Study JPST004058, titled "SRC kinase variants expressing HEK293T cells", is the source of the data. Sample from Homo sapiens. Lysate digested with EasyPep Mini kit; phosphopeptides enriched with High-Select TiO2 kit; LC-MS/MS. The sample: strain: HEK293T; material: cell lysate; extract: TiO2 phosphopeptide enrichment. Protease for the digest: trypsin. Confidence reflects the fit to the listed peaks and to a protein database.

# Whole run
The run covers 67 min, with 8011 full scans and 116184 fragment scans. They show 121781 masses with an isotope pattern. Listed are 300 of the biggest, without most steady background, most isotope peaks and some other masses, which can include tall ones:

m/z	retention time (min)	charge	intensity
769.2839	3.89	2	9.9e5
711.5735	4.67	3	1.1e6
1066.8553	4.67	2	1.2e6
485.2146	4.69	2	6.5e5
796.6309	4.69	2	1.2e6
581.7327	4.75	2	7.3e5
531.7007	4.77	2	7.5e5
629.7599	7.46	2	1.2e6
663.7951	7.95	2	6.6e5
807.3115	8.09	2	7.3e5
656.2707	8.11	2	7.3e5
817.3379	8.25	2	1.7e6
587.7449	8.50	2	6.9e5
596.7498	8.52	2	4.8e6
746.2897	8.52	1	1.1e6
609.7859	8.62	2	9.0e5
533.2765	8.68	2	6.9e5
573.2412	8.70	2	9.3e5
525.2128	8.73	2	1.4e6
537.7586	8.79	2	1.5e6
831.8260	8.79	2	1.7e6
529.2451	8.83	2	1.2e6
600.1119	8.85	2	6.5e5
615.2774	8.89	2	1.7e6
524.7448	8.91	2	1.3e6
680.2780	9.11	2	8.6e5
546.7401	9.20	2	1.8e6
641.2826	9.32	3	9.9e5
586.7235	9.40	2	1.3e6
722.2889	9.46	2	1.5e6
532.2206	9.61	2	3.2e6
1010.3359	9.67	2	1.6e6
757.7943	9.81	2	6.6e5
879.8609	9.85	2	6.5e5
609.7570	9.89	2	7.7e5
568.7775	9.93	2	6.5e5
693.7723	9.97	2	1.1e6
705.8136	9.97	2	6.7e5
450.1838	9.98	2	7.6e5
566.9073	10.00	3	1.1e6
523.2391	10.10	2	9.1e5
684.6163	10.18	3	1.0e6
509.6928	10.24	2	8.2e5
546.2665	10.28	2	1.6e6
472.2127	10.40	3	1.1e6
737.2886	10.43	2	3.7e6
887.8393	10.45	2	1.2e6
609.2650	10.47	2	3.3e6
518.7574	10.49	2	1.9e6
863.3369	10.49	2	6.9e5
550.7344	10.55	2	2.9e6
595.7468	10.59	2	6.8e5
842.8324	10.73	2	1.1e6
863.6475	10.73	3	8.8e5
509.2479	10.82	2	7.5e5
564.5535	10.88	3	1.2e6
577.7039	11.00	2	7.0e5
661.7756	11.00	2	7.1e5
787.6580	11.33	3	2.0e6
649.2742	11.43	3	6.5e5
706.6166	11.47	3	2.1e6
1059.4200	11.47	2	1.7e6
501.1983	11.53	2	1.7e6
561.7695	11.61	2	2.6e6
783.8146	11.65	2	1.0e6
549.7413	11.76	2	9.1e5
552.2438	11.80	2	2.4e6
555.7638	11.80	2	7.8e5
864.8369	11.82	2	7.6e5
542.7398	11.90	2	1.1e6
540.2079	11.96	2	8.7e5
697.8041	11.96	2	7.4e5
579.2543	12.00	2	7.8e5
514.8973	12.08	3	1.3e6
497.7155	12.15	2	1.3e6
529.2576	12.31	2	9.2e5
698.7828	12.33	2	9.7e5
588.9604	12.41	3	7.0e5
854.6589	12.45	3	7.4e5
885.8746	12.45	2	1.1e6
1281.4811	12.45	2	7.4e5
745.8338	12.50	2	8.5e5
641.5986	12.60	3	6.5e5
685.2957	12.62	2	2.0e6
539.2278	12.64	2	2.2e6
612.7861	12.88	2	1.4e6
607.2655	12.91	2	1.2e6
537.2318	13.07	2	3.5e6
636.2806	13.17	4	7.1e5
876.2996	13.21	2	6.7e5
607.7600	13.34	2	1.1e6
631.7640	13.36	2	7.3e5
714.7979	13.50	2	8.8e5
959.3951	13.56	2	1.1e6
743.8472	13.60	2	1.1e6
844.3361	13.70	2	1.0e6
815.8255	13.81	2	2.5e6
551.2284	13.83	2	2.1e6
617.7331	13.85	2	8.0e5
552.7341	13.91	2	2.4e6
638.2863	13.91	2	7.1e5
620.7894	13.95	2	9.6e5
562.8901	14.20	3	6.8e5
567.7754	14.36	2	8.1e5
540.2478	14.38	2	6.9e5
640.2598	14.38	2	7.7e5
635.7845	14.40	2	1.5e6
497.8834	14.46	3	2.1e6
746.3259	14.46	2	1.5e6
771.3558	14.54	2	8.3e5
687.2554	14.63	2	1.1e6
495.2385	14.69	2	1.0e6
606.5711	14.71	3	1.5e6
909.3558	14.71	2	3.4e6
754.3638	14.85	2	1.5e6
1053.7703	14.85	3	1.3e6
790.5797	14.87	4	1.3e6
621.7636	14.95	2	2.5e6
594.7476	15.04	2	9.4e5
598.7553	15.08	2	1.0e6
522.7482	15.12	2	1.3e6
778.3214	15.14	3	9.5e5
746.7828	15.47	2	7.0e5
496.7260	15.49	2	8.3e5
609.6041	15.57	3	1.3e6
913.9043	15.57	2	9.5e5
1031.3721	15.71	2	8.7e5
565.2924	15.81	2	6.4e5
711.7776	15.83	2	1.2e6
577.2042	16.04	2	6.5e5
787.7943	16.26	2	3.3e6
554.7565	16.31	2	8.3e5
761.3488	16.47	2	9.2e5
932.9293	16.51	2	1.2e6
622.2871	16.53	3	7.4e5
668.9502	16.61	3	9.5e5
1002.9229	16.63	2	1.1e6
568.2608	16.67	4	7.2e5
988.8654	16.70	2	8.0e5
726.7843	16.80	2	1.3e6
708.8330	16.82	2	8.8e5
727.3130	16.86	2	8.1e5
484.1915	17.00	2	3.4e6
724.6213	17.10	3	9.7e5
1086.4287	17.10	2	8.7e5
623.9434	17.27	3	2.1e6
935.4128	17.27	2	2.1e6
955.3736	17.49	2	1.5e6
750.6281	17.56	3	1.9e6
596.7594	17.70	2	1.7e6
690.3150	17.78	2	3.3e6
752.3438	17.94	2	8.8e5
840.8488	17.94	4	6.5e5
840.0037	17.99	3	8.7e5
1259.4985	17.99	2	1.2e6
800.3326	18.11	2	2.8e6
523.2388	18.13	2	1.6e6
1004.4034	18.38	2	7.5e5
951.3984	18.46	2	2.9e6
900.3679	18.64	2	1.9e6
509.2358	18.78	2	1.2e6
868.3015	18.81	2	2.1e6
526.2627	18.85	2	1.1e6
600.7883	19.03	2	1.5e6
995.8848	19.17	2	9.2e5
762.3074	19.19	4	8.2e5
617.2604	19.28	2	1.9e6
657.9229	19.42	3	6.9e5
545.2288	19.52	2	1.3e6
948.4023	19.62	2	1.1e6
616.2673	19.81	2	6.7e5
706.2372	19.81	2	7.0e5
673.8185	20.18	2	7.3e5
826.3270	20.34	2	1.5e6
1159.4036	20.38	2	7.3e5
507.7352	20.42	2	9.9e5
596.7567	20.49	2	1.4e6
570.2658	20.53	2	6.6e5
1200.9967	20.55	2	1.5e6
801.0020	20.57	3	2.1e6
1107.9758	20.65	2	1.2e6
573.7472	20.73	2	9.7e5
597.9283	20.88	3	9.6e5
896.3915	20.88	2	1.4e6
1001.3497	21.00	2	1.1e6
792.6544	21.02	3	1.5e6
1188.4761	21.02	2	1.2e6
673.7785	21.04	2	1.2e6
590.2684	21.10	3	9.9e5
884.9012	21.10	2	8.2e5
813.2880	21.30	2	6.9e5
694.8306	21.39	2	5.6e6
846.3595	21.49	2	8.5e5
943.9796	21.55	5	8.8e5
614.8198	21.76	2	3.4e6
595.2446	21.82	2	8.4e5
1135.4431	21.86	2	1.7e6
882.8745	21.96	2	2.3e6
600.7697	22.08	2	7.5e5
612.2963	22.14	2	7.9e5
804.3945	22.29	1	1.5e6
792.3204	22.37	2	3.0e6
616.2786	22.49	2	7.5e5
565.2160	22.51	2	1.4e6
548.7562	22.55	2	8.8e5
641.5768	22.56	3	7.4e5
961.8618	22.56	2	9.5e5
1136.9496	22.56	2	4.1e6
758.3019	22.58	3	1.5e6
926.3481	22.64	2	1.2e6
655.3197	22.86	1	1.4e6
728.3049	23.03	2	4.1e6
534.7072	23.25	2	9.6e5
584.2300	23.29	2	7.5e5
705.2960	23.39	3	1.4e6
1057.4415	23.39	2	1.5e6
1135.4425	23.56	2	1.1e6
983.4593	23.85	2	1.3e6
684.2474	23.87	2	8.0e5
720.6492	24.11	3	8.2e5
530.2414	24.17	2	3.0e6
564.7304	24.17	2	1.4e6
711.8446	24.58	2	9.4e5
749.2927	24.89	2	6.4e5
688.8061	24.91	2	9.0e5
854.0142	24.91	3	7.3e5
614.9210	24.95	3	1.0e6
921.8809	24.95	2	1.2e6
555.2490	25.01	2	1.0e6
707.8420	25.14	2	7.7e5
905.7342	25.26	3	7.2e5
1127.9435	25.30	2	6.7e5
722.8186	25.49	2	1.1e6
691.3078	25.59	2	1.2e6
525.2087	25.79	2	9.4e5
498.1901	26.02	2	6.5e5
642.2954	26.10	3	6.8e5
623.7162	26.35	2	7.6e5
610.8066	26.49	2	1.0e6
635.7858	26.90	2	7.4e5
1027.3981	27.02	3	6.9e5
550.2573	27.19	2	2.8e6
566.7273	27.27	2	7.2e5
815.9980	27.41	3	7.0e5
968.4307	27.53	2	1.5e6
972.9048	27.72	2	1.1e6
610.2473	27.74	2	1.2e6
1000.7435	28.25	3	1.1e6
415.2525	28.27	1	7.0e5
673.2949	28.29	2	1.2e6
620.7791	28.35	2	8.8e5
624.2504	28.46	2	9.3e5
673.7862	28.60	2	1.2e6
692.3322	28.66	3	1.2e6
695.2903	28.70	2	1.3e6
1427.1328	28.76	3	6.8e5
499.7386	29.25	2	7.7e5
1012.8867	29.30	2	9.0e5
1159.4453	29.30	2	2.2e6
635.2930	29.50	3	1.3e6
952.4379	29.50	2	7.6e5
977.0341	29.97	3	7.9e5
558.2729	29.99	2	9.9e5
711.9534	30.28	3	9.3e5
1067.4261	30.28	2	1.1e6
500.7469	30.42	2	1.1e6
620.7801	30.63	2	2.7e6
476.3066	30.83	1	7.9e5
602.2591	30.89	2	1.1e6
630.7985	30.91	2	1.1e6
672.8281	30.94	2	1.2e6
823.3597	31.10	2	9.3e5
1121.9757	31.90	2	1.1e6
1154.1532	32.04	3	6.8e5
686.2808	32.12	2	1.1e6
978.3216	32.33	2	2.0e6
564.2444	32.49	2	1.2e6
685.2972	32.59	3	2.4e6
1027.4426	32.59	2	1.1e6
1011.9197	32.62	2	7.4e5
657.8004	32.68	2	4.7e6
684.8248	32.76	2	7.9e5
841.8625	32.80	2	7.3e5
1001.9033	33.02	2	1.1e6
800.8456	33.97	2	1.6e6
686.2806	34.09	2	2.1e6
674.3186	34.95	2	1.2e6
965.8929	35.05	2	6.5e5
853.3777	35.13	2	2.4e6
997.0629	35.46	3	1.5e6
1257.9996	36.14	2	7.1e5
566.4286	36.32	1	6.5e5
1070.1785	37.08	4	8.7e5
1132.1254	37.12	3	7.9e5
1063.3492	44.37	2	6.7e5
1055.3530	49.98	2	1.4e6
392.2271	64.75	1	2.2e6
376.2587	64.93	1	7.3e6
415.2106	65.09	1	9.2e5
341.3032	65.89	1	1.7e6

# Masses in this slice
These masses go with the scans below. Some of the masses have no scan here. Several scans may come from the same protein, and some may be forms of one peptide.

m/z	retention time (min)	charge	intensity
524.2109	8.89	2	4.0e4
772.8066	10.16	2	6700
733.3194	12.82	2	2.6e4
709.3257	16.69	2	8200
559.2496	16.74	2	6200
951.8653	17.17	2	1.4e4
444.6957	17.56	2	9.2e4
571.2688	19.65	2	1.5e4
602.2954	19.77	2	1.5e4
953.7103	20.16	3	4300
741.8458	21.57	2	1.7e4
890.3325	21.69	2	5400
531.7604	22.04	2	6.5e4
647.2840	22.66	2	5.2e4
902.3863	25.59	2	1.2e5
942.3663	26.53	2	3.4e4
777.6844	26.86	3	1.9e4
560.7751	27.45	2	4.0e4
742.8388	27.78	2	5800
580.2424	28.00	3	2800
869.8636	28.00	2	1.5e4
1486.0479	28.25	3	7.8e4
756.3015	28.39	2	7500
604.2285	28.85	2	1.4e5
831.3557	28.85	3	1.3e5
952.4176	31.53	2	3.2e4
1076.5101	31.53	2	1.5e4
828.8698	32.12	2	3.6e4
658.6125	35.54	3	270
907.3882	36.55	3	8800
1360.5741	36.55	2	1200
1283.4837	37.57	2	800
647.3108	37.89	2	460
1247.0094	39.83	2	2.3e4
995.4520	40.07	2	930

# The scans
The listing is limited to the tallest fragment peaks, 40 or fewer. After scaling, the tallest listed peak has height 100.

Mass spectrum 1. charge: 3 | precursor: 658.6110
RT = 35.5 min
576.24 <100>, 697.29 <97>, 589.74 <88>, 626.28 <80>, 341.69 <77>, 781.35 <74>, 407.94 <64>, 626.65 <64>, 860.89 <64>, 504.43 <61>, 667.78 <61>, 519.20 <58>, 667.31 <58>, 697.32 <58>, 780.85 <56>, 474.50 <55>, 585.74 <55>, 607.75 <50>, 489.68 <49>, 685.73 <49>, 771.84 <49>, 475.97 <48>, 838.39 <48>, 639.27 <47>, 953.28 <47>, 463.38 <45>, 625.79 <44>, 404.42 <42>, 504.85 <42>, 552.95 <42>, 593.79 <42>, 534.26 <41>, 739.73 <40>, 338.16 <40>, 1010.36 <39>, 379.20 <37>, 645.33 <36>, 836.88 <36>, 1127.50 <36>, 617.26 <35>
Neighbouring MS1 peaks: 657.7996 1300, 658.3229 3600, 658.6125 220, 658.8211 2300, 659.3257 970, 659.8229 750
Best candidate: unknown

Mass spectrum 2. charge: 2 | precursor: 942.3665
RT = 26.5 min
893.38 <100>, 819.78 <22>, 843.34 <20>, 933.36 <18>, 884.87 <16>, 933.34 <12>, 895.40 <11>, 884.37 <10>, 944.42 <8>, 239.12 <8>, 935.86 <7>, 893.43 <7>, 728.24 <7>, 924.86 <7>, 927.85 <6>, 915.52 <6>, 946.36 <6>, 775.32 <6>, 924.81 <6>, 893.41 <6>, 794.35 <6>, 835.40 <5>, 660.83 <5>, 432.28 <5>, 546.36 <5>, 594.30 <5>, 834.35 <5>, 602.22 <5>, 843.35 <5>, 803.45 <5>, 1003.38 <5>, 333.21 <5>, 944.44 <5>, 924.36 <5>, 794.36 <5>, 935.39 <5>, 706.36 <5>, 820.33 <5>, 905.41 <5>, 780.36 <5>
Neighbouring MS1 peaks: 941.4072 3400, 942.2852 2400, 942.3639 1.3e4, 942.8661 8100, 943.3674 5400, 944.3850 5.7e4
Best candidate: T[Phospho]HSTSSSLGSGES[Phospho]PFSR
Certainty: doubtful, 25%
Next best: T[Phospho]HSTSSSLGSGESPFS[Phospho]R (doubtful, 10%)
Ion assignments under the best match: y8 946.36, y9 1003.38, y9-H3PO4 905.41, y16-NH3 2+ 843.35, prec-H3PO4 2+ 893.38, prec-H2O 2+ 933.36

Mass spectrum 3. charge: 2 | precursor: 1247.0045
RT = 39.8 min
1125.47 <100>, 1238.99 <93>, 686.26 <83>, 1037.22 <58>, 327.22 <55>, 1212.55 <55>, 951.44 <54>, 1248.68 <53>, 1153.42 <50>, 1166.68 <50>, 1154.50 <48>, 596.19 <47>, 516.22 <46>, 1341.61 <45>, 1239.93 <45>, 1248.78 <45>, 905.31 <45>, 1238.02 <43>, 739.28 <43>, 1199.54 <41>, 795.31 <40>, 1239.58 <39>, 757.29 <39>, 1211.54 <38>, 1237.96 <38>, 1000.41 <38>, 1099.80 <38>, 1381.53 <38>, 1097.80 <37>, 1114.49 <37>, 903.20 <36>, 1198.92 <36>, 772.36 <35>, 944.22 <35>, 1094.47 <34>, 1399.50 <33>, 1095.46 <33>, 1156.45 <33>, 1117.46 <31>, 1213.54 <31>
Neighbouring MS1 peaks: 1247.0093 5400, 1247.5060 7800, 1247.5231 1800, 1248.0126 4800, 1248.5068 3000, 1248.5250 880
Best candidate: ENPSEEAQNLVEFTDEEGY[Phospho]GR
Certainty: fairly confident, 90%
Next best: none
Ion assignments: y7 905.31, y9 1153.42, y11 1381.53, y19 2+ 1125.47, b6 686.26, b7 757.29, b11 1211.54, b7-H2O 739.28, b10-H2O 1094.47, b10-NH3 1095.46, prec-H2O 2+ 1238.02, b11 M+1 1212.55

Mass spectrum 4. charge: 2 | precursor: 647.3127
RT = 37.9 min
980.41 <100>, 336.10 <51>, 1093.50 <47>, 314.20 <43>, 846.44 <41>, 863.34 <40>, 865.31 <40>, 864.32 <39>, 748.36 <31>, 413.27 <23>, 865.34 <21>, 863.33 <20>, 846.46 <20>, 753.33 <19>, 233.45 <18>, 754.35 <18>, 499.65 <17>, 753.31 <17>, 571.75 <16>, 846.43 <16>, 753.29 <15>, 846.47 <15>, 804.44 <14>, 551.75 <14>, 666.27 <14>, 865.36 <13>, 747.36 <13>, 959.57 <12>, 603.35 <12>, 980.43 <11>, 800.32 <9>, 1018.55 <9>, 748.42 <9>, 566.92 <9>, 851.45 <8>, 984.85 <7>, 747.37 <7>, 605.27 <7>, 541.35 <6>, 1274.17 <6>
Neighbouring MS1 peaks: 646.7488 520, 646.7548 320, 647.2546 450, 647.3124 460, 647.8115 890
Best candidate: SLLVQSY[Phospho]FEK
Certainty: confident, 98%
Next best: none
Ion assignments: y4 666.27, y5 753.29, y7 980.41, y8 1093.50, b3 314.20, b4 413.27, y6-H2O 863.34, y6-NH3 864.32, y6-NH3 M+1 865.31

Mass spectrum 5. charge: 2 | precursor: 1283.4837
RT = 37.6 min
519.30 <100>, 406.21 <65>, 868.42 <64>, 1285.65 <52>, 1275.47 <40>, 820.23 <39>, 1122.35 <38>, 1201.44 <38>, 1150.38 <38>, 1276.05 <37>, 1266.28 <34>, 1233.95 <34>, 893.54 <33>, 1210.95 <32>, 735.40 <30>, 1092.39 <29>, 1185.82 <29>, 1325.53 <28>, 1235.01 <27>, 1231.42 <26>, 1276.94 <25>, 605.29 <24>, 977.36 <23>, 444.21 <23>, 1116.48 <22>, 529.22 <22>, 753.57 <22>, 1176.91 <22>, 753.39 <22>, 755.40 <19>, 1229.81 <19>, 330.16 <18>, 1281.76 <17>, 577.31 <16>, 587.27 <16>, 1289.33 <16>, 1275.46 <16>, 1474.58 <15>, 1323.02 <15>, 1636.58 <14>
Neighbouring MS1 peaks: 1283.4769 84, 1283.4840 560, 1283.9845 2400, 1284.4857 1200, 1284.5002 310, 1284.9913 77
Best candidate: TIDQFEY[Phospho]DGC[Carbamidomethyl]DNC[Carbamidomethyl]DAYLQMK
Certainty: fairly confident, 90%
Next best: none
Ion assignments: y3 406.21, y4 519.30, y6 753.39, y7 868.42, y12 1474.58, b3 330.16, b5 605.29, b7 977.36, b8 1092.39

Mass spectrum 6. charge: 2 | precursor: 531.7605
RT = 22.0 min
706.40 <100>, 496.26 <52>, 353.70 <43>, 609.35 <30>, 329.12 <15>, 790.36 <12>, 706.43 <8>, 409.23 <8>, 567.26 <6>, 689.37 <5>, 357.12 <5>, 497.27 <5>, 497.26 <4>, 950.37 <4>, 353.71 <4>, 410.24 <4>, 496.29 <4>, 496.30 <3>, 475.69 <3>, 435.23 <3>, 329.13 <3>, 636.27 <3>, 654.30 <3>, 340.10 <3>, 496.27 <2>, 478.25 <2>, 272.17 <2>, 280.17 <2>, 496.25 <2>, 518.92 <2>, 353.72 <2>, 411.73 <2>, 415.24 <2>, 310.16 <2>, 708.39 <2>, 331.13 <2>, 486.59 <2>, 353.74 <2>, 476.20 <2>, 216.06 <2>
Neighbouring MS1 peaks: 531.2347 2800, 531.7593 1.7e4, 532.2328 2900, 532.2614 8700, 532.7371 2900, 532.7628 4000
Best candidate: Y[Phospho]LPISHPR
Certainty: confident, 99%
Next best: none
Ion assignments: y2 272.17, y3 409.23, y4 496.26, y5 609.35, y6 706.40, y6 2+ 353.70, y7 2+ 410.24, b2 357.12, b4 567.26, b5 654.30, y4-H2O 478.25, y6-NH3 689.37, b5-H2O 636.27, a2 329.12, PISH internal 435.23

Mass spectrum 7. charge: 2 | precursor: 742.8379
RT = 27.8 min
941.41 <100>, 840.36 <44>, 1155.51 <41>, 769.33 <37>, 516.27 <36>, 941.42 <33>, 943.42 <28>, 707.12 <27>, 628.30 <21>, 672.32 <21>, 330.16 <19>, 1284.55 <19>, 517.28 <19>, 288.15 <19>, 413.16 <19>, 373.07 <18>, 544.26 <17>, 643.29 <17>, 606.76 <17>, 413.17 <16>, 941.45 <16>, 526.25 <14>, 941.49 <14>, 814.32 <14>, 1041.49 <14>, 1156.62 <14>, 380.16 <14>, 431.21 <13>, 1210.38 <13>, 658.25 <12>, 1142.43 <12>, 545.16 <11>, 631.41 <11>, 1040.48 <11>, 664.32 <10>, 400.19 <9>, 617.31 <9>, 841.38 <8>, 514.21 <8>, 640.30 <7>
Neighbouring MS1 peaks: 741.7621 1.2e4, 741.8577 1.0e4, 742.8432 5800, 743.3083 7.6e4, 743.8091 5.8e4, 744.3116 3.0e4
Best candidate: SLEDVTAEY[Phospho]IHK
Certainty: confident, 99%
Next best: none
Ion assignments: y5 769.33, y6 840.36, y7 941.41, y8 1040.48, y9 1155.51, y10 1284.55, b3 330.16, b5 544.26, b5-H2O 526.25, a5 516.27, TAEY[Phospho] internal 545.16

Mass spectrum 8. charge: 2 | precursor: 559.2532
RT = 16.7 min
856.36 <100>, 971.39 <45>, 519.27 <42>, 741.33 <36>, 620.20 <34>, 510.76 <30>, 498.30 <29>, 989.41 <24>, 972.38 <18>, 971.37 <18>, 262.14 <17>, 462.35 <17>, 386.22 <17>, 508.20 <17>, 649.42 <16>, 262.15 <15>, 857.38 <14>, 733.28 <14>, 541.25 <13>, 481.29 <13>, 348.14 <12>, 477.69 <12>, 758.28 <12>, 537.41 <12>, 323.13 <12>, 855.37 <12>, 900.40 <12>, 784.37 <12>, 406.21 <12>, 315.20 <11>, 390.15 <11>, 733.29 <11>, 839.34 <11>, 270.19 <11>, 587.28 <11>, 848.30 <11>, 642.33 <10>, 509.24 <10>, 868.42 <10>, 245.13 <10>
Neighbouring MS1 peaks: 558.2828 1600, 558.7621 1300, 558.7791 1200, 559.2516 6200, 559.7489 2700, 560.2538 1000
Best candidate: LRDLY[Phospho]DDK
Certainty: confident, 99%
Next best: none
Ion assignments: y2 262.14, y4 620.20, y5 733.28, y6 848.30, b2 270.19, b4 498.30, b5 741.33, b6 856.36, b7 971.39, b6-NH3 839.34, b7-NH3 2+ 477.69

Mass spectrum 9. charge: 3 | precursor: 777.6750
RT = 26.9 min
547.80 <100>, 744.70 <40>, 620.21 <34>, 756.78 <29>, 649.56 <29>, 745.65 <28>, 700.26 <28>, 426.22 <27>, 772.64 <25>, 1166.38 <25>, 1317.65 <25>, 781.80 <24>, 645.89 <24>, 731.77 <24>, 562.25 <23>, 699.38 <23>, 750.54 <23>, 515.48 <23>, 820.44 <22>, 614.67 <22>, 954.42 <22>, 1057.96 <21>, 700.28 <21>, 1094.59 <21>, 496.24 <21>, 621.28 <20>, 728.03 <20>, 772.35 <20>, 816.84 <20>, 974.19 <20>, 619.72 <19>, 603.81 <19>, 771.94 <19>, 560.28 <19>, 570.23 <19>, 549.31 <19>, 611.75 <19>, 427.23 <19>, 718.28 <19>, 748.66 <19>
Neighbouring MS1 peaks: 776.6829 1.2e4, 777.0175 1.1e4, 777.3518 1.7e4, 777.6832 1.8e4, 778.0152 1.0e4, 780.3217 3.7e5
Best candidate: EM[Oxidation]AHGS[Phospho]QEAEAPGAVAGAAEVPR
Certainty: tentative, 60%
Next best: none
Ion assignments: y7 699.38, y12 1094.59, y12 2+ 547.80, b10 1166.38, b14 2+ 731.77, b16 2+ 816.84, b11-H3PO4 2+ 570.23

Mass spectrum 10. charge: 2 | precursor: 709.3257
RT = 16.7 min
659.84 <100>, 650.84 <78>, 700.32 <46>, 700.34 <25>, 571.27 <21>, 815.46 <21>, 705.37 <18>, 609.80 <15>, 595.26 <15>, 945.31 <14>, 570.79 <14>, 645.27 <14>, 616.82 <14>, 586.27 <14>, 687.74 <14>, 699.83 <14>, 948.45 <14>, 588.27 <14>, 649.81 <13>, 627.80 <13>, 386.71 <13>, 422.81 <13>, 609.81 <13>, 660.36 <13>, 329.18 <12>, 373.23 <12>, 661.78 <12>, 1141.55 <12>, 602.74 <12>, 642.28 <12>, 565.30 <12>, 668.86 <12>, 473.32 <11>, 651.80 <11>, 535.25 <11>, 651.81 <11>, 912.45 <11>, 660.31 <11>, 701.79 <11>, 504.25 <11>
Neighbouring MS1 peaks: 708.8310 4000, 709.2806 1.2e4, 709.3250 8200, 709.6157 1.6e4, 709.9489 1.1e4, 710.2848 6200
Best candidate: DLY[Phospho]DDKDGLRK
Certainty: fairly confident, 90%
Next best: none
Ion assignments: y4 473.32, y9 2+ 595.26, y10 2+ 651.81, b7 945.31, y9-H2O 2+ 586.27, prec-H2O 2+ 700.32

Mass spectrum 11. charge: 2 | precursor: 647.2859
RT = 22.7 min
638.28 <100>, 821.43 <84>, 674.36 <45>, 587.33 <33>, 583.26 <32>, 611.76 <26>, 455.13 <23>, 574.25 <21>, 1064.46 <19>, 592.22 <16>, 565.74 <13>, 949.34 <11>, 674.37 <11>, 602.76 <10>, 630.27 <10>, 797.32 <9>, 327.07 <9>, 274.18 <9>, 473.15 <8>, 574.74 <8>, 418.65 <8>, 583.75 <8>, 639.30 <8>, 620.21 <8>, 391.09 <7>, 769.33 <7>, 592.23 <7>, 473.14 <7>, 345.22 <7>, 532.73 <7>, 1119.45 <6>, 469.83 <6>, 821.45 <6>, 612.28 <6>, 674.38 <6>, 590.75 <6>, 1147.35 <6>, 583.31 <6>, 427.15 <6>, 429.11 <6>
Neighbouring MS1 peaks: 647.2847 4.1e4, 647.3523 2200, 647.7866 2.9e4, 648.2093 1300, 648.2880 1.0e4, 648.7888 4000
Best candidate: AGTY[Phospho]FSNQAVR
Certainty: confident, 99%
Next best: none
Ion assignments: y2 274.18, y3 345.22, y5 587.33, y6 674.36, y7 821.43, y8 1064.46, y8 2+ 532.73, y9 2+ 583.26, y10 2+ 611.76, b4 473.14, b5 620.21, b8 949.34, b10 1119.45, y9-H2O 2+ 574.25, y9-NH3 2+ 574.74, y10-H2O 2+ 602.76, b4-H2O 455.13, a5 592.22, prec-H2O 2+ 638.28

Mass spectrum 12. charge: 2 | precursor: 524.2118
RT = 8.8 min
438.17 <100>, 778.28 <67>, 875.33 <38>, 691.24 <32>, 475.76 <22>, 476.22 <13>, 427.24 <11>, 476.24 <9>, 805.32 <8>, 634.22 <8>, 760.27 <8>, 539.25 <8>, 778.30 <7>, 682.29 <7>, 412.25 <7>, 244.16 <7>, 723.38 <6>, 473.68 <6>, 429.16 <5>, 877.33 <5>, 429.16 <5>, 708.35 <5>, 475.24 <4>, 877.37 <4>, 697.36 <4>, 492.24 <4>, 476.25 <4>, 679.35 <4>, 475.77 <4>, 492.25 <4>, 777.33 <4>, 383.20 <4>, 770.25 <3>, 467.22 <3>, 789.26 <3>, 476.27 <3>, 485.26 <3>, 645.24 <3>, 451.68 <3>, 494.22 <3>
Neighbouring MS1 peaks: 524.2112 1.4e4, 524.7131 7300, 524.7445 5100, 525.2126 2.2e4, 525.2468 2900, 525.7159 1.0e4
Best candidate: TAPSGSEY[Phospho]R
Certainty: confident, 99%
Next best: none
Ion assignments: y4 634.22, y5 691.24, y6 778.28, y7 875.33, y7 2+ 438.17, y6-H2O 760.27, y7-H2O 2+ 429.16

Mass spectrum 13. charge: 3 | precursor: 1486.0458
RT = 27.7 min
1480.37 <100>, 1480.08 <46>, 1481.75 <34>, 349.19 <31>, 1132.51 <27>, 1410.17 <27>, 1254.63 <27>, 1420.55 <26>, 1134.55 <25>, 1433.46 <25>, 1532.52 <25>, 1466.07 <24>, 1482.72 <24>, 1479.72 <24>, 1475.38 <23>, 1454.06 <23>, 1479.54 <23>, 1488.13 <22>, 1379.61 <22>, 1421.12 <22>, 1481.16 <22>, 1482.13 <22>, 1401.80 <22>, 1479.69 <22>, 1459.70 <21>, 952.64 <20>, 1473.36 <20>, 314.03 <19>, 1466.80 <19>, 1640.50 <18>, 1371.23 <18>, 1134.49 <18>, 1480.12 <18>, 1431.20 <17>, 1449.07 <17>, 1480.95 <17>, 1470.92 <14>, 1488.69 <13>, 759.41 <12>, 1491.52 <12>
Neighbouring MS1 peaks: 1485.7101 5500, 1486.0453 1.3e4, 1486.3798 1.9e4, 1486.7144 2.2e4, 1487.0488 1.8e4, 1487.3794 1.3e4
Best candidate: no reliable match

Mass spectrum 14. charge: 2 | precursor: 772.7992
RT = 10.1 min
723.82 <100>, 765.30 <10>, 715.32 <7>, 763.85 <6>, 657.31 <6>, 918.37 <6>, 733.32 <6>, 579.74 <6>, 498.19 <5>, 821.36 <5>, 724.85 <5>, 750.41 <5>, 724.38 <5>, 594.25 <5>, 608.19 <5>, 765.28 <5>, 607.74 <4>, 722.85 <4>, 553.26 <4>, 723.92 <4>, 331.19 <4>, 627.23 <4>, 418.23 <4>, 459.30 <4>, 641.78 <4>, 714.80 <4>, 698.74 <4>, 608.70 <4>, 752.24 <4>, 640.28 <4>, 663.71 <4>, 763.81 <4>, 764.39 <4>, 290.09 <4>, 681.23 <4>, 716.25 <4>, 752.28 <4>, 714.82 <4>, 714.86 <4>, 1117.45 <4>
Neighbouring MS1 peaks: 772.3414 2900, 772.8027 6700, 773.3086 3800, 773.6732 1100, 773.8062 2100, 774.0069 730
Best candidate: RTC[Carbamidomethyl]GVNDDES[Phospho]PSK
Certainty: tentative, 55%
Next best: RTC[Carbamidomethyl]GVNDDESPS[Phospho]K (doubtful, 5%)
Ion assignments under the best match: y4 498.19, y5 627.23, b8 918.37, prec-H3PO4 2+ 723.82, prec-H2O 2+ 763.81

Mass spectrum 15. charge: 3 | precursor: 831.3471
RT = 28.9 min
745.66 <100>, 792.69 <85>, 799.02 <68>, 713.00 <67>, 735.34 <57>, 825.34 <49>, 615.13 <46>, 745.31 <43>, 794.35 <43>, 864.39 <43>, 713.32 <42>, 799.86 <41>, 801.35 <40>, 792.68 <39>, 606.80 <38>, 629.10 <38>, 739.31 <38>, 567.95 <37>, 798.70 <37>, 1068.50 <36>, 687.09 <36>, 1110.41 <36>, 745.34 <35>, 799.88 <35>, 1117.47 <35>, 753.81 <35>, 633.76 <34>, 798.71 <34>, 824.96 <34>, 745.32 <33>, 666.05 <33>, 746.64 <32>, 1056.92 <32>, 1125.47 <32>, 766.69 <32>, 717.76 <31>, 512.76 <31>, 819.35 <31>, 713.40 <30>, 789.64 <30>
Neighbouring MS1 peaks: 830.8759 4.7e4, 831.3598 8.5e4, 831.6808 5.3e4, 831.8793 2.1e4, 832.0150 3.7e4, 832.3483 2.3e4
Best candidate: EEPLS[Phospho]EEEPC[Carbamidomethyl]TSTAIAS[Phospho]PEKK
Certainty: leaning, 65%
Next best: EEPLS[Phospho]EEEPC[Carbamidomethyl]TS[Phospho]TAIASPEKK (doubtful, 10%); EEPLS[Phospho]EEEPC[Carbamidomethyl]TST[Phospho]AIASPEKK (doubtful, 5%); EEPLS[Phospho]EEEPC[Carbamidomethyl]T[Phospho]STAIASPEKK (doubtful, 5%)
Ion assignments under the best match: y9 2+ 512.76, y11 2+ 606.80, y13 2+ 735.34, y14 2+ 799.86, y15 2+ 864.39, y19 2+ 1117.47, y19 3+ 745.31, prec-H3PO4 3+ 798.70, prec-H2O 3+ 825.34

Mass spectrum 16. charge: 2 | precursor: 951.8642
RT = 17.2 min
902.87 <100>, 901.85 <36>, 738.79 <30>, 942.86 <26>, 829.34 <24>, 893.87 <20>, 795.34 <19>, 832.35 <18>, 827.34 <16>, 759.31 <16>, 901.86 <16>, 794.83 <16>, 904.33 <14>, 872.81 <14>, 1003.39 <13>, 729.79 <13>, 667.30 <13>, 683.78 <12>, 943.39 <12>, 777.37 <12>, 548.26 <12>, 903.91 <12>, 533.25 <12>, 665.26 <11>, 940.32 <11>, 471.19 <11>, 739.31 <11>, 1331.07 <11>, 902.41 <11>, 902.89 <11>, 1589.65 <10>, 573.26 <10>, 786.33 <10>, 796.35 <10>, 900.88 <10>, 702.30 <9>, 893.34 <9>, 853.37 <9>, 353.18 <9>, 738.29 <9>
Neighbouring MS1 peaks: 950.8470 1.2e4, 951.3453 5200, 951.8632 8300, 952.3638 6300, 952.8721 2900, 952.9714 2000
Best candidate: TGEEREEEEEEQIS[Phospho]E
Certainty: confident, 99%
Next best: none
Ion assignments: b5 573.26, b6 702.30, b12 2+ 738.29, b13 2+ 794.83, y12-H3PO4 2+ 759.31, b11-H2O 2+ 665.26, b13-NH3 2+ 786.33, b14-H3PO4 2+ 829.34, prec-H3PO4 2+ 902.87, b13 2+ M+1 795.34

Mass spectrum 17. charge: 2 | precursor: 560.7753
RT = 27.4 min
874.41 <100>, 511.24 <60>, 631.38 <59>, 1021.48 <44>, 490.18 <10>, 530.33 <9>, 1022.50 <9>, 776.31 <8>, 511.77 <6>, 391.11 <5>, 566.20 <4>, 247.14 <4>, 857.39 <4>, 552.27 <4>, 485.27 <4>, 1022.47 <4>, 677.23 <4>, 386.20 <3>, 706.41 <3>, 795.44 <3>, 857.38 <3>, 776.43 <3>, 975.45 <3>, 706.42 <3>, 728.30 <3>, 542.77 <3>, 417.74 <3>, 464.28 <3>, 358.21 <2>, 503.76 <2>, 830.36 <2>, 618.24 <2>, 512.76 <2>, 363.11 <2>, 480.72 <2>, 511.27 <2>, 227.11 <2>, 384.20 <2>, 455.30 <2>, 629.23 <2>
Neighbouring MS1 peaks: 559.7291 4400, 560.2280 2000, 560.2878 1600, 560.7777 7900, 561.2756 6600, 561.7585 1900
Best candidate: VFY[Phospho]TGQVVK
Certainty: confident, 99%
Next best: none
Ion assignments: y5 530.33, y6 631.38, y7 874.41, y8 1021.48, y8 2+ 511.24, b3 490.18, y4-H2O 455.30, FY[Phospho] internal 391.11

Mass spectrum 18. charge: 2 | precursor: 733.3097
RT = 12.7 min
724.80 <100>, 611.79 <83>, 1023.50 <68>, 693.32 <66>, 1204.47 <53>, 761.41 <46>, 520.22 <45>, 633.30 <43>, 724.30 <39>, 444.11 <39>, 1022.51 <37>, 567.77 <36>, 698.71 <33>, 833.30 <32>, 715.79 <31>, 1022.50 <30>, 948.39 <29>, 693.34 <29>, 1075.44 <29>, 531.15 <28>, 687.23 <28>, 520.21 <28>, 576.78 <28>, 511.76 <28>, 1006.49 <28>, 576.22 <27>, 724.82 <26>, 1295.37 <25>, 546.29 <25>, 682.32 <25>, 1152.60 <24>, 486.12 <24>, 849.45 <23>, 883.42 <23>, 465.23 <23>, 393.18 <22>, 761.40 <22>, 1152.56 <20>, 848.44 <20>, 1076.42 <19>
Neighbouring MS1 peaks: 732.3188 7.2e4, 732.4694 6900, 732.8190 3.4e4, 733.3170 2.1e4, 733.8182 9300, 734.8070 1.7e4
Best candidate: Y[Phospho]AESSSKLEEDK
Certainty: confident, 99%
Next best: none
Ion assignments: y4 520.22, y5 633.30, y6 761.40, y9 1022.50, y9 2+ 511.76, y11 2+ 611.79, b3 444.11, b4 531.15, b7 833.30, b9 1075.44, b10 1204.47, prec-H2O 2+ 724.30

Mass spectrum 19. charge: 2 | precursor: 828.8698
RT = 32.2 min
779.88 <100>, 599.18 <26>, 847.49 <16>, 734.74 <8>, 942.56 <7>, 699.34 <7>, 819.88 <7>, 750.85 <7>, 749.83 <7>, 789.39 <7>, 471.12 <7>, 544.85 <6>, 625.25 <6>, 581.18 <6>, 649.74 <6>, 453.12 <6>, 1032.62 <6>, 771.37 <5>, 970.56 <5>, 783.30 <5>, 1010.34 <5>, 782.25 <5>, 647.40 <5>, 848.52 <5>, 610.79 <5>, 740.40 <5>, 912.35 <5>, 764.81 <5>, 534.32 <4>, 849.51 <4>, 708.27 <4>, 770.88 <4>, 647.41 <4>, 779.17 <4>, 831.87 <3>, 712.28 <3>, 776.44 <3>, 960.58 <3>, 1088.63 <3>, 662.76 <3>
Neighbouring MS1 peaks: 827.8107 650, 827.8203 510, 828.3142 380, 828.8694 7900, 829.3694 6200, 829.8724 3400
Best candidate: TNGIT[Phospho]Y[Phospho]ASVALATSK
Certainty: doubtful, 35%
Next best: T[Phospho]NGITY[Phospho]ASVALATSK (doubtful, 10%); T[Phospho]NGIT[Phospho]YASVALATSK (doubtful, 5%)
Ion assignments under the best match: y8 776.44, y9 847.49, b6-H3PO4 712.28, b7-H3PO4 783.30, prec-H3PO4 2+ 779.88, prec-H2O 2+ 819.88

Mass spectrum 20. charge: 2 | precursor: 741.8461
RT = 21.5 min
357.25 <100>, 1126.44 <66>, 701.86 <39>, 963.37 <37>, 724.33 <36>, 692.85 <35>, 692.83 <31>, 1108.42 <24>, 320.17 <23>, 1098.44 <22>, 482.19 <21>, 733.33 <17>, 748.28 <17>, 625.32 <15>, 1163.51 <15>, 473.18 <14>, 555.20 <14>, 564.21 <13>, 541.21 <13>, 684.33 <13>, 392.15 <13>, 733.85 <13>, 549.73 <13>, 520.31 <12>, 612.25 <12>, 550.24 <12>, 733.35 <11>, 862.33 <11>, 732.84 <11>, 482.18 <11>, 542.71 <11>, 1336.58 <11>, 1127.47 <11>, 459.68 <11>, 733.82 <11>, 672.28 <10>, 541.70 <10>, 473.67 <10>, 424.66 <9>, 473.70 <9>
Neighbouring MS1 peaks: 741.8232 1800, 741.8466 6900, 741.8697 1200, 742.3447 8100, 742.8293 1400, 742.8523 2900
Best candidate: YRGQY[Phospho]NTYPIK
Certainty: confident, 99%
Next best: none
Ion assignments: y3 357.25, y4 520.31, y9 1163.51, b2 320.17, b5 748.28, b6 862.33, b7 963.37, b7 2+ 482.19, b8 1126.44, b9 2+ 612.25, b10 1336.58, b7-H2O 2+ 473.18, b7-NH3 2+ 473.67, b8-H2O 1108.42, b8-NH3 2+ 555.20, a8 1098.44, prec-H3PO4 2+ 692.85, prec-H2O 2+ 732.84, prec-NH3 2+ 733.33

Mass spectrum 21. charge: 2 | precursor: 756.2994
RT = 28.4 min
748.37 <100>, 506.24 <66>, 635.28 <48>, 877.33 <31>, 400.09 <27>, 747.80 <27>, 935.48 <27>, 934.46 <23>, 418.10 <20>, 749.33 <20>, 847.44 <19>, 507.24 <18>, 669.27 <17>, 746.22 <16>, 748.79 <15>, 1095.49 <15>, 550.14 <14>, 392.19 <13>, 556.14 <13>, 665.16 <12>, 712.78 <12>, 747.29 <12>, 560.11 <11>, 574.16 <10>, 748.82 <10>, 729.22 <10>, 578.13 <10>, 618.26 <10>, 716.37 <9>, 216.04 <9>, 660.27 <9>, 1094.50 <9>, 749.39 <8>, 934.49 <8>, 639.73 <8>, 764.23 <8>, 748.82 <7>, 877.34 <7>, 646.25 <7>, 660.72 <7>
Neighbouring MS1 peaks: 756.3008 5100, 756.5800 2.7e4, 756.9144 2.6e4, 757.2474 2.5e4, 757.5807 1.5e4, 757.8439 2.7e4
Best candidate: SSY[Phospho]C[Carbamidomethyl]SVIENMNK
Certainty: confident, 99%
Next best: none
Ion assignments: y3 392.19, y4 506.24, y5 635.28, y6 748.37, y7 847.44, y8 934.46, y9 1094.50, y10 2+ 669.27, y11 2+ 712.78, b3 418.10, b4 578.13, b5 665.16, b6 764.23, b7 877.33, y5-NH3 618.26, y10-H2O 2+ 660.27, b3-H2O 400.09, b4-H2O 560.11, b6-H2O 746.22, a4 550.14, prec-H2O 2+ 747.29, prec-NH3 2+ 747.80, immonium Y(ph) 216.04

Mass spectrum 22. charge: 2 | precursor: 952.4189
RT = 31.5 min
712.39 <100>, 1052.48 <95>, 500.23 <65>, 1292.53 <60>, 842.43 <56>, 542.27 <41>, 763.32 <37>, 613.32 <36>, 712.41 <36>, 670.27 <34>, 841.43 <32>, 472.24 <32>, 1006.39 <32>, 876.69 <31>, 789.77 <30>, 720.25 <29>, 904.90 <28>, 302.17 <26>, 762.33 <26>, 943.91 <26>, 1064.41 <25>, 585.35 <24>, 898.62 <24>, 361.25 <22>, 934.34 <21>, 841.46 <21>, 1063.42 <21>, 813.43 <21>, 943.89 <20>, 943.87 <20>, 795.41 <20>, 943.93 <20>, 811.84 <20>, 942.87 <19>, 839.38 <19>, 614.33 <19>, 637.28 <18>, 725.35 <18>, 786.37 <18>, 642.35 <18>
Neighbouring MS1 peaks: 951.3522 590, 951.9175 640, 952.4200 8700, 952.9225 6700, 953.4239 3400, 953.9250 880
Best candidate: VEAAEIVEGEDSAY[Phospho]SVR
Certainty: leaning, 80%
Next best: VEAAEIVEGEDS[Phospho]AYSVR (doubtful, 5%); VEAAEIVEGEDSAYS[Phospho]VR (doubtful, 5%)
Ion assignments under the best match: y6 762.33, y8 1006.39, y9 1063.42, b5 500.23, b6 613.32, b7 712.39, b8 841.43, a5 472.24, a8 813.43, prec-NH3 2+ 943.91

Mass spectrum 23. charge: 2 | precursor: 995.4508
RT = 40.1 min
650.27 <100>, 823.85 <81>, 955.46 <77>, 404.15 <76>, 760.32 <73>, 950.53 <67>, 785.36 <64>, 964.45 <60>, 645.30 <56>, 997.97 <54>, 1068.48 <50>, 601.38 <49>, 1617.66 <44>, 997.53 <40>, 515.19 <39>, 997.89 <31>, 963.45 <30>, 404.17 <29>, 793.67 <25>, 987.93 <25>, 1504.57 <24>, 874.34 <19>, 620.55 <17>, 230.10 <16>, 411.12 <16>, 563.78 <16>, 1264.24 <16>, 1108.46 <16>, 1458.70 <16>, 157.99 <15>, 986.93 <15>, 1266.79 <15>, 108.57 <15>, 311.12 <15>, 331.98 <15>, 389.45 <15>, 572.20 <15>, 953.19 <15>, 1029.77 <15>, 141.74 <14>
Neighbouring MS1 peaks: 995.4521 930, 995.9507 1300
Best candidate: M[Oxidation]QQQLDEY[Phospho]QELLDIK
Certainty: fairly confident, 90%
Next best: none
Ion assignments: y11 1458.70, b3 404.15, b5 645.30, b6 760.32, y12-NH3 2+ 785.36, b4-NH3 515.19, prec-CH4SO 2+ 963.45, prec-NH3 2+ 986.93

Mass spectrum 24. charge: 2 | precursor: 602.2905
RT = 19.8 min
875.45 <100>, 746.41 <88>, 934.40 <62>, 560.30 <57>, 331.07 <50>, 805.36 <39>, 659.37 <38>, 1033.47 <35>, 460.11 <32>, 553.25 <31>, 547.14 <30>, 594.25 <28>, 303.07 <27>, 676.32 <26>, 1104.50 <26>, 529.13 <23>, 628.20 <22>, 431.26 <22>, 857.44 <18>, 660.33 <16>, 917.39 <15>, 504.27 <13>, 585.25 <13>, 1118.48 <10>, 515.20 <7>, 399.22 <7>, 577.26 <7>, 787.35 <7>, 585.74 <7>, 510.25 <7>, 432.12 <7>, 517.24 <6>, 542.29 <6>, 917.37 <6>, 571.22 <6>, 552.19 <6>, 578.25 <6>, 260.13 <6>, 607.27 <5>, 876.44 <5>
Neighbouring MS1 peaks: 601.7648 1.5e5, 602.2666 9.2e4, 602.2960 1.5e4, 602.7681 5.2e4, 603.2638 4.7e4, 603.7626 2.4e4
Best candidate: VAVEEVDEEGK
Certainty: confident, 99%
Next best: none
Ion assignments: y5 577.26, y6 676.32, y7 805.36, y8 934.40, y9 1033.47, y9 2+ 517.24, y10 1104.50, b4 399.22, y7-H2O 787.35, y8-NH3 917.37, b5-H2O 510.25

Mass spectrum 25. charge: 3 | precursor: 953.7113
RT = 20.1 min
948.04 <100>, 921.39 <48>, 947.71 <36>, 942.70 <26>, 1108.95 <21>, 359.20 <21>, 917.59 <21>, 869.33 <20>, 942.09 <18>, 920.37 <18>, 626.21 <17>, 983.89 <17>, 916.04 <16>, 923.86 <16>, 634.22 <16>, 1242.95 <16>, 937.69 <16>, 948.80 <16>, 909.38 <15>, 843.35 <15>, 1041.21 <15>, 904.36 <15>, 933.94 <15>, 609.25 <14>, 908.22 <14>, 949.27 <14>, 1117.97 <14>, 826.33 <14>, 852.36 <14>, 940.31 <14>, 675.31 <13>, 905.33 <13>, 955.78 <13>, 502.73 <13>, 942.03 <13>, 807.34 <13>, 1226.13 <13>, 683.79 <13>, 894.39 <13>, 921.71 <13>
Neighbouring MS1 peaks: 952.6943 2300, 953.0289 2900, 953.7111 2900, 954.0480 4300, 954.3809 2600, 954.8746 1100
Best candidate: ETDS[Phospho]LSDEVTHNSNQNNSNC[Carbamidomethyl]SSPSR
Certainty: doubtful, 20%
Next best: ETDSLS[Phospho]DEVTHNSNQNNSNC[Carbamidomethyl]SSPSR (doubtful, 15%); ETDSLSDEVTHNS[Phospho]NQNNSNC[Carbamidomethyl]SSPSR (doubtful, 10%); ET[Phospho]DSLSDEVTHNSNQNNSNC[Carbamidomethyl]SSPSR (doubtful, 5%)
Ion assignments under the best match: y3 359.20, y7 807.34, y8 894.39, b5 626.21, b15 2+ 869.33, y15-NH3 2+ 843.35, y20-NH3 2+ 1108.95, prec-H2O 3+ 947.71, prec-NH3 3+ 948.04

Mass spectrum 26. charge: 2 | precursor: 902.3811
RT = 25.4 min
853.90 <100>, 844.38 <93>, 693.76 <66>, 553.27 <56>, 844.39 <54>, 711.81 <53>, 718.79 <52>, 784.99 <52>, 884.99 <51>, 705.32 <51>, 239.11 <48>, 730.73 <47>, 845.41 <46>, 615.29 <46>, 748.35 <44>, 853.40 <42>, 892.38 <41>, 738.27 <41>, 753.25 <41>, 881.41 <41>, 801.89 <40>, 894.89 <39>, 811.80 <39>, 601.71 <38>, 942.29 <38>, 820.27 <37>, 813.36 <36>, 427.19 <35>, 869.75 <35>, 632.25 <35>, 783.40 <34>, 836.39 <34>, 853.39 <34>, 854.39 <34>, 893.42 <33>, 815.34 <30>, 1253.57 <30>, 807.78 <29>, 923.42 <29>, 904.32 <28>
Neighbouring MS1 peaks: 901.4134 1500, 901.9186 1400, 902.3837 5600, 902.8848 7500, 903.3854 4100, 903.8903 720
Best candidate: THSTS[Phospho]SSLGSGESPFSR
Certainty: doubtful, 20%
Next best: THSTSS[Phospho]SLGSGESPFSR (doubtful, 15%); THSTSSS[Phospho]LGSGESPFSR (doubtful, 15%)
Ion assignments under the best match: y9 923.42, b2 239.11, b4 427.19, y6-NH3 705.32, y11-H2O 2+ 553.27, prec-H3PO4 2+ 853.39

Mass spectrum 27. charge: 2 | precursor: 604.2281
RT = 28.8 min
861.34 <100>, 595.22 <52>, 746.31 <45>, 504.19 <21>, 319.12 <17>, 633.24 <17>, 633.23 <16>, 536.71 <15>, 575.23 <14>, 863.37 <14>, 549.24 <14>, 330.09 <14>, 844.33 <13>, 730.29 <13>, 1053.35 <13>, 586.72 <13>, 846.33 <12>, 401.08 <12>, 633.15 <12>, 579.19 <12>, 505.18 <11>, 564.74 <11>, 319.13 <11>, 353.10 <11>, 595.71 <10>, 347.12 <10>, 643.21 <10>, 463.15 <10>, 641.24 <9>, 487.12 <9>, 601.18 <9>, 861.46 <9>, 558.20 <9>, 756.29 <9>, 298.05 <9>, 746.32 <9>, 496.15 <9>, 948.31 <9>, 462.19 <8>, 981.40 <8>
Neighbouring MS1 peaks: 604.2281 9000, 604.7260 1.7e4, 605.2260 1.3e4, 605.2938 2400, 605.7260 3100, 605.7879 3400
Best candidate: C[Carbamidomethyl]WDLEY[Phospho]NK
Certainty: confident, 99%
Next best: none
Ion assignments: y3 504.19, y4 633.23, y5 746.31, y6 861.34, b2 347.12, b4 575.23, a2 319.13, prec-H2O 2+ 595.22, prec-NH3 2+ 595.71, EY[Phospho]N internal 487.12

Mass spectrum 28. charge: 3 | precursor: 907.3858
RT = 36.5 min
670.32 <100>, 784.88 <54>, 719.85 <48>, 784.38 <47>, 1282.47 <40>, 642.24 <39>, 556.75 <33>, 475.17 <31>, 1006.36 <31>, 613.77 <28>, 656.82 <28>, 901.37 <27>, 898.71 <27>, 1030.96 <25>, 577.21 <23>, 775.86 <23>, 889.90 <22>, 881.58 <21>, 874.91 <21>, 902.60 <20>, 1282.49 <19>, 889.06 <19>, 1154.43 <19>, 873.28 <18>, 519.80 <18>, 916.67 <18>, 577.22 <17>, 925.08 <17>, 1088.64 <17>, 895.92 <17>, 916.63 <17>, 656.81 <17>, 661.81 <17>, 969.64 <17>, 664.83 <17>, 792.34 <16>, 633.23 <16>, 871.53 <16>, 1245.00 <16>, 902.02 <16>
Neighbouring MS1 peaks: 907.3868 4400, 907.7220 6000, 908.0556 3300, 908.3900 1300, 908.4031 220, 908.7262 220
Best candidate: ARENPSEEAQNLVEFTDEEGY[Phospho]GR
Certainty: fairly confident, 90%
Next best: none
Ion assignments: y3 475.17, y8 1006.36, y9 2+ 577.22, y10 1282.47, b10 2+ 556.75, b11 2+ 613.77, b12 2+ 670.32, b13 2+ 719.85, b14 2+ 784.38, b21 2+ 1245.00, b12-NH3 2+ 661.81, b14-NH3 2+ 775.86, prec-H2O 3+ 901.37, b14 2+ M+1 784.88

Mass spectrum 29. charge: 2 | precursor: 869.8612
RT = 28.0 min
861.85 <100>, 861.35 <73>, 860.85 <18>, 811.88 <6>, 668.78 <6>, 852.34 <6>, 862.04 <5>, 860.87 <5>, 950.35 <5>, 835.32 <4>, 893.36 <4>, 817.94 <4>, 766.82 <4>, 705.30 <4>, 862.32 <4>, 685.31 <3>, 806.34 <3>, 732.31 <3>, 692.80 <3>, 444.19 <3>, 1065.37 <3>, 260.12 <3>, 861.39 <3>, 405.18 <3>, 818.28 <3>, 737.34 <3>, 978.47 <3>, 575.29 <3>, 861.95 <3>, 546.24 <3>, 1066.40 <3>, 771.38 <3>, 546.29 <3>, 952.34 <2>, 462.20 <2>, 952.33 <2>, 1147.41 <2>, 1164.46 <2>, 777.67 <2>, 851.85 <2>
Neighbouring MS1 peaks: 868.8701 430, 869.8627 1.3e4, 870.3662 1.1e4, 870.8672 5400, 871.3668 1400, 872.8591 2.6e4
Best candidate: QFEGLVDDC[Carbamidomethyl]EY[Phospho]KR
Certainty: confident, 99%
Next best: none
Ion assignments: y3 546.24, y5 835.32, y6 950.35, y7 1065.37, y8 1164.46, y11 2+ 732.31, b3 405.18, b4 462.20, b5 575.29, y5-NH3 818.28, y8-NH3 1147.41, b4-H2O 444.19, prec-H2O 2+ 860.85, prec-NH3 2+ 861.35, prec-NH3 2+ M+1 861.85

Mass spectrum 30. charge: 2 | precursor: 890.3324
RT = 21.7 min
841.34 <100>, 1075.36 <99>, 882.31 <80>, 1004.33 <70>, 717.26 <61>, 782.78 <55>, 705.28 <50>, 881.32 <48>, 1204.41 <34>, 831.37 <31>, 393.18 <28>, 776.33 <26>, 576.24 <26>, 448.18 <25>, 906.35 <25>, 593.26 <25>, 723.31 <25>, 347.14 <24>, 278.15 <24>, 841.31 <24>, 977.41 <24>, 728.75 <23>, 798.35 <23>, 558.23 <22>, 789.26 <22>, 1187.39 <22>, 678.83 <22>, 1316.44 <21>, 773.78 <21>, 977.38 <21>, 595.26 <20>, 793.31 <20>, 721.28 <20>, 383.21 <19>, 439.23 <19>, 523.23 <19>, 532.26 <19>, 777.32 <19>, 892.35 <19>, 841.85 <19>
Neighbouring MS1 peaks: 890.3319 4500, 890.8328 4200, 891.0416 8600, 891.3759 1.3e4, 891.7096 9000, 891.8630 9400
Best candidate: SQMTQEAS[Phospho]DEAEDMK
Certainty: confident, 99%
Next best: none
Ion assignments: y2 278.15, y3 393.18, y5 593.26, y8 1004.33, y9 1075.36, y10 1204.41, y12 2+ 717.26, y13 2+ 782.78, b3 347.14, b4 448.18, b5 576.24, b6 705.28, b7 776.33, b10 1187.39, y8-H3PO4 906.35, y9-H3PO4 977.38, y13-H2O 2+ 773.78, b5-H2O 558.23, prec-H3PO4 2+ 841.34, prec-H2O 2+ 881.32

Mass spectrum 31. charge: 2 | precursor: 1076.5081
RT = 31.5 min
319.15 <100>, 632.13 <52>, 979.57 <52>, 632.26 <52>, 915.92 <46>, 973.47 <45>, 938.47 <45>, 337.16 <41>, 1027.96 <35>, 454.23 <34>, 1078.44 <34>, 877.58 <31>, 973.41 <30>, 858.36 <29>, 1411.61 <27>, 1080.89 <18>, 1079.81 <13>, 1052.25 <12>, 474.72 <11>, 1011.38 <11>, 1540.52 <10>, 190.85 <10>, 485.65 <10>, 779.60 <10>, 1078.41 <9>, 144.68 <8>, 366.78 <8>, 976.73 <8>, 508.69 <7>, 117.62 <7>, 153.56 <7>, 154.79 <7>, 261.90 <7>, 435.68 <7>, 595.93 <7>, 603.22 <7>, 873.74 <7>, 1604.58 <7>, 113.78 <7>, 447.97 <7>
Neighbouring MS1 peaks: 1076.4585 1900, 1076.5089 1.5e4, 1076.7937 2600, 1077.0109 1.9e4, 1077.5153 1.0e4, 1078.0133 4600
Best candidate: HAQPPPIPVQNDPELY[Phospho]EK
Certainty: tentative, 60%
Next best: none
Ion assignments: y4 632.26, y6 858.36, y11 1411.61, b3 337.16, b3-H2O 319.15

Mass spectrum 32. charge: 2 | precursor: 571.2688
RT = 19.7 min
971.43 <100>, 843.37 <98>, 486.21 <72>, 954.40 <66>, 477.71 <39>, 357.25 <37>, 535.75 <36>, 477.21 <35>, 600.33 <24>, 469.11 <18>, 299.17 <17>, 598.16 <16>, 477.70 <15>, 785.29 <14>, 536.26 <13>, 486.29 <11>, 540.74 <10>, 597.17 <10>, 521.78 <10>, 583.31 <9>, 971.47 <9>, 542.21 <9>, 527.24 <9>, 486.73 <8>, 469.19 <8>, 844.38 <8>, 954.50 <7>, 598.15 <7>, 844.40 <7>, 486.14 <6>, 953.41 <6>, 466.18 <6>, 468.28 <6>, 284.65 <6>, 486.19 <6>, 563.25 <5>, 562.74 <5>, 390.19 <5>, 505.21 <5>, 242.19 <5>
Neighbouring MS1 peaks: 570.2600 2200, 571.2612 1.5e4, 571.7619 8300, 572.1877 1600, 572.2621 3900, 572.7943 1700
Best candidate: AVQY[Phospho]NEPLK
Certainty: confident, 99%
Next best: none
Ion assignments: y3 357.25, y4 486.29, y5 600.33, y6 843.37, y7 971.43, y7 2+ 486.21, y8 2+ 535.75, b3 299.17, b4 542.21, b6 785.29, y4-H2O 468.28, y5-NH3 583.31, y7-H2O 953.41, y7-NH3 954.40, y7-H2O 2+ 477.21, y7-NH3 2+ 477.71, y8-NH3 2+ 527.24, QY[Phospho]N internal 486.14

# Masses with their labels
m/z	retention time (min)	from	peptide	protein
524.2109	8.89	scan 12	TAPSGSEY[Phospho]R	PLRG1
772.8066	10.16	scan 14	RTC[Carbamidomethyl]GVNDDES[Phospho]PSK (uncertain)	HELB, if the peptide is right
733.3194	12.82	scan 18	Y[Phospho]AESSSKLEEDK	RAI14
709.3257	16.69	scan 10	DLY[Phospho]DDKDGLRK	SF3A3
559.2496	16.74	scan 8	LRDLY[Phospho]DDK	SF3A3
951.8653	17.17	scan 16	TGEEREEEEEEQIS[Phospho]E	SF3A3
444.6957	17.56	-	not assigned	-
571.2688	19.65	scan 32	AVQY[Phospho]NEPLK	PDCD11
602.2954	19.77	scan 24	VAVEEVDEEGK	LMNA
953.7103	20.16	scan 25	ETDS[Phospho]LSDEVTHNSNQNNSNC[Carbamidomethyl]SSPSR (only a guess)	ERBIN, if the peptide is right
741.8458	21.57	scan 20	YRGQY[Phospho]NTYPIK	SEC61A1
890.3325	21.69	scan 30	SQMTQEAS[Phospho]DEAEDMK	RAI14
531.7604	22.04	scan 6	Y[Phospho]LPISHPR	PDCD11
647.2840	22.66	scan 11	AGTY[Phospho]FSNQAVR	PDCD11
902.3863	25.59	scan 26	THSTS[Phospho]SSLGSGESPFSR (only a guess)	NDRG3, if the peptide is right
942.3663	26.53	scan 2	T[Phospho]HSTSSSLGSGES[Phospho]PFSR (only a guess)	NDRG3, if the peptide is right
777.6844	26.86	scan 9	EM[Oxidation]AHGS[Phospho]QEAEAPGAVAGAAEVPR (uncertain)	NUDCD3, if the peptide is right
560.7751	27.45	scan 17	VFY[Phospho]TGQVVK	PDCD11
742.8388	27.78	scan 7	SLEDVTAEY[Phospho]IHK	RAI14
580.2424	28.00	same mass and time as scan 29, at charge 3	QFEGLVDDC[Carbamidomethyl]EY[Phospho]KR	DLGAP5
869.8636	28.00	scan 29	QFEGLVDDC[Carbamidomethyl]EY[Phospho]KR	DLGAP5
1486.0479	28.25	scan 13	not assigned	-
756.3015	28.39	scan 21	SSY[Phospho]C[Carbamidomethyl]SVIENMNK	RAI14
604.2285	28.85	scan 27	C[Carbamidomethyl]WDLEY[Phospho]NK	PLRG1
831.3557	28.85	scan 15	EEPLS[Phospho]EEEPC[Carbamidomethyl]TSTAIAS[Phospho]PEKK (site uncertain)	NOP58
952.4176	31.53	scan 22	VEAAEIVEGEDSAY[Phospho]SVR (site uncertain)	FLNC
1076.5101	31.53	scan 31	HAQPPPIPVQNDPELY[Phospho]EK (uncertain)	SCAF8, if the peptide is right
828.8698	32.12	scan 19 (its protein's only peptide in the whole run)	TNGIT[Phospho]Y[Phospho]ASVALATSK (only a guess)	ATP7B, if the peptide is right (rests on one peptide)
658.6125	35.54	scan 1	not assigned	-
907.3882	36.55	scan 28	ARENPSEEAQNLVEFTDEEGY[Phospho]GR	SF3A3
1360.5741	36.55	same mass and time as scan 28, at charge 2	ARENPSEEAQNLVEFTDEEGY[Phospho]GR	SF3A3
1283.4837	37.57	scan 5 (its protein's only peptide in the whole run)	TIDQFEY[Phospho]DGC[Carbamidomethyl]DNC[Carbamidomethyl]DAYLQMK	SUPT4H1 (rests on one peptide)
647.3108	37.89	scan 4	SLLVQSY[Phospho]FEK	ZNF100
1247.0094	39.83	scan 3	ENPSEEAQNLVEFTDEEGY[Phospho]GR	SF3A3
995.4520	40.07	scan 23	M[Oxidation]QQQLDEY[Phospho]QELLDIK	LMNA

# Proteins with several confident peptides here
- Scans 3, 8, 10, 16 and 28: 5 peptides of Splicing factor 3A subunit 3 (SF3A3, Q12874). These scans cover residues 57-69, 116-138 and 352-366 of its 501 residues.
- Scans 6, 11, 17 and 32: 4 peptides of Protein RRP5 homolog (PDCD11, Q14690). These scans cover residues 318-328, 585-593, 1103-1110 and 1684-1692 of its 1871 residues.
- Scans 7, 18, 21 and 30: 4 peptides of Ankycorbin (RAI14, Q9P0K7). These scans cover residues 581-592, 617-631, 667-678 and 869-880 of its 980 residues.
- Scans 12 and 27: 2 peptides of Pleiotropic regulator 1 (PLRG1, O43660). These scans cover residues 141-149 and 272-279 of its 514 residues.
- Scans 23 and 24: 2 peptides of Prelamin-A/C (LMNA, P02545). These scans cover residues 352-366 and 440-450 of its 664 residues.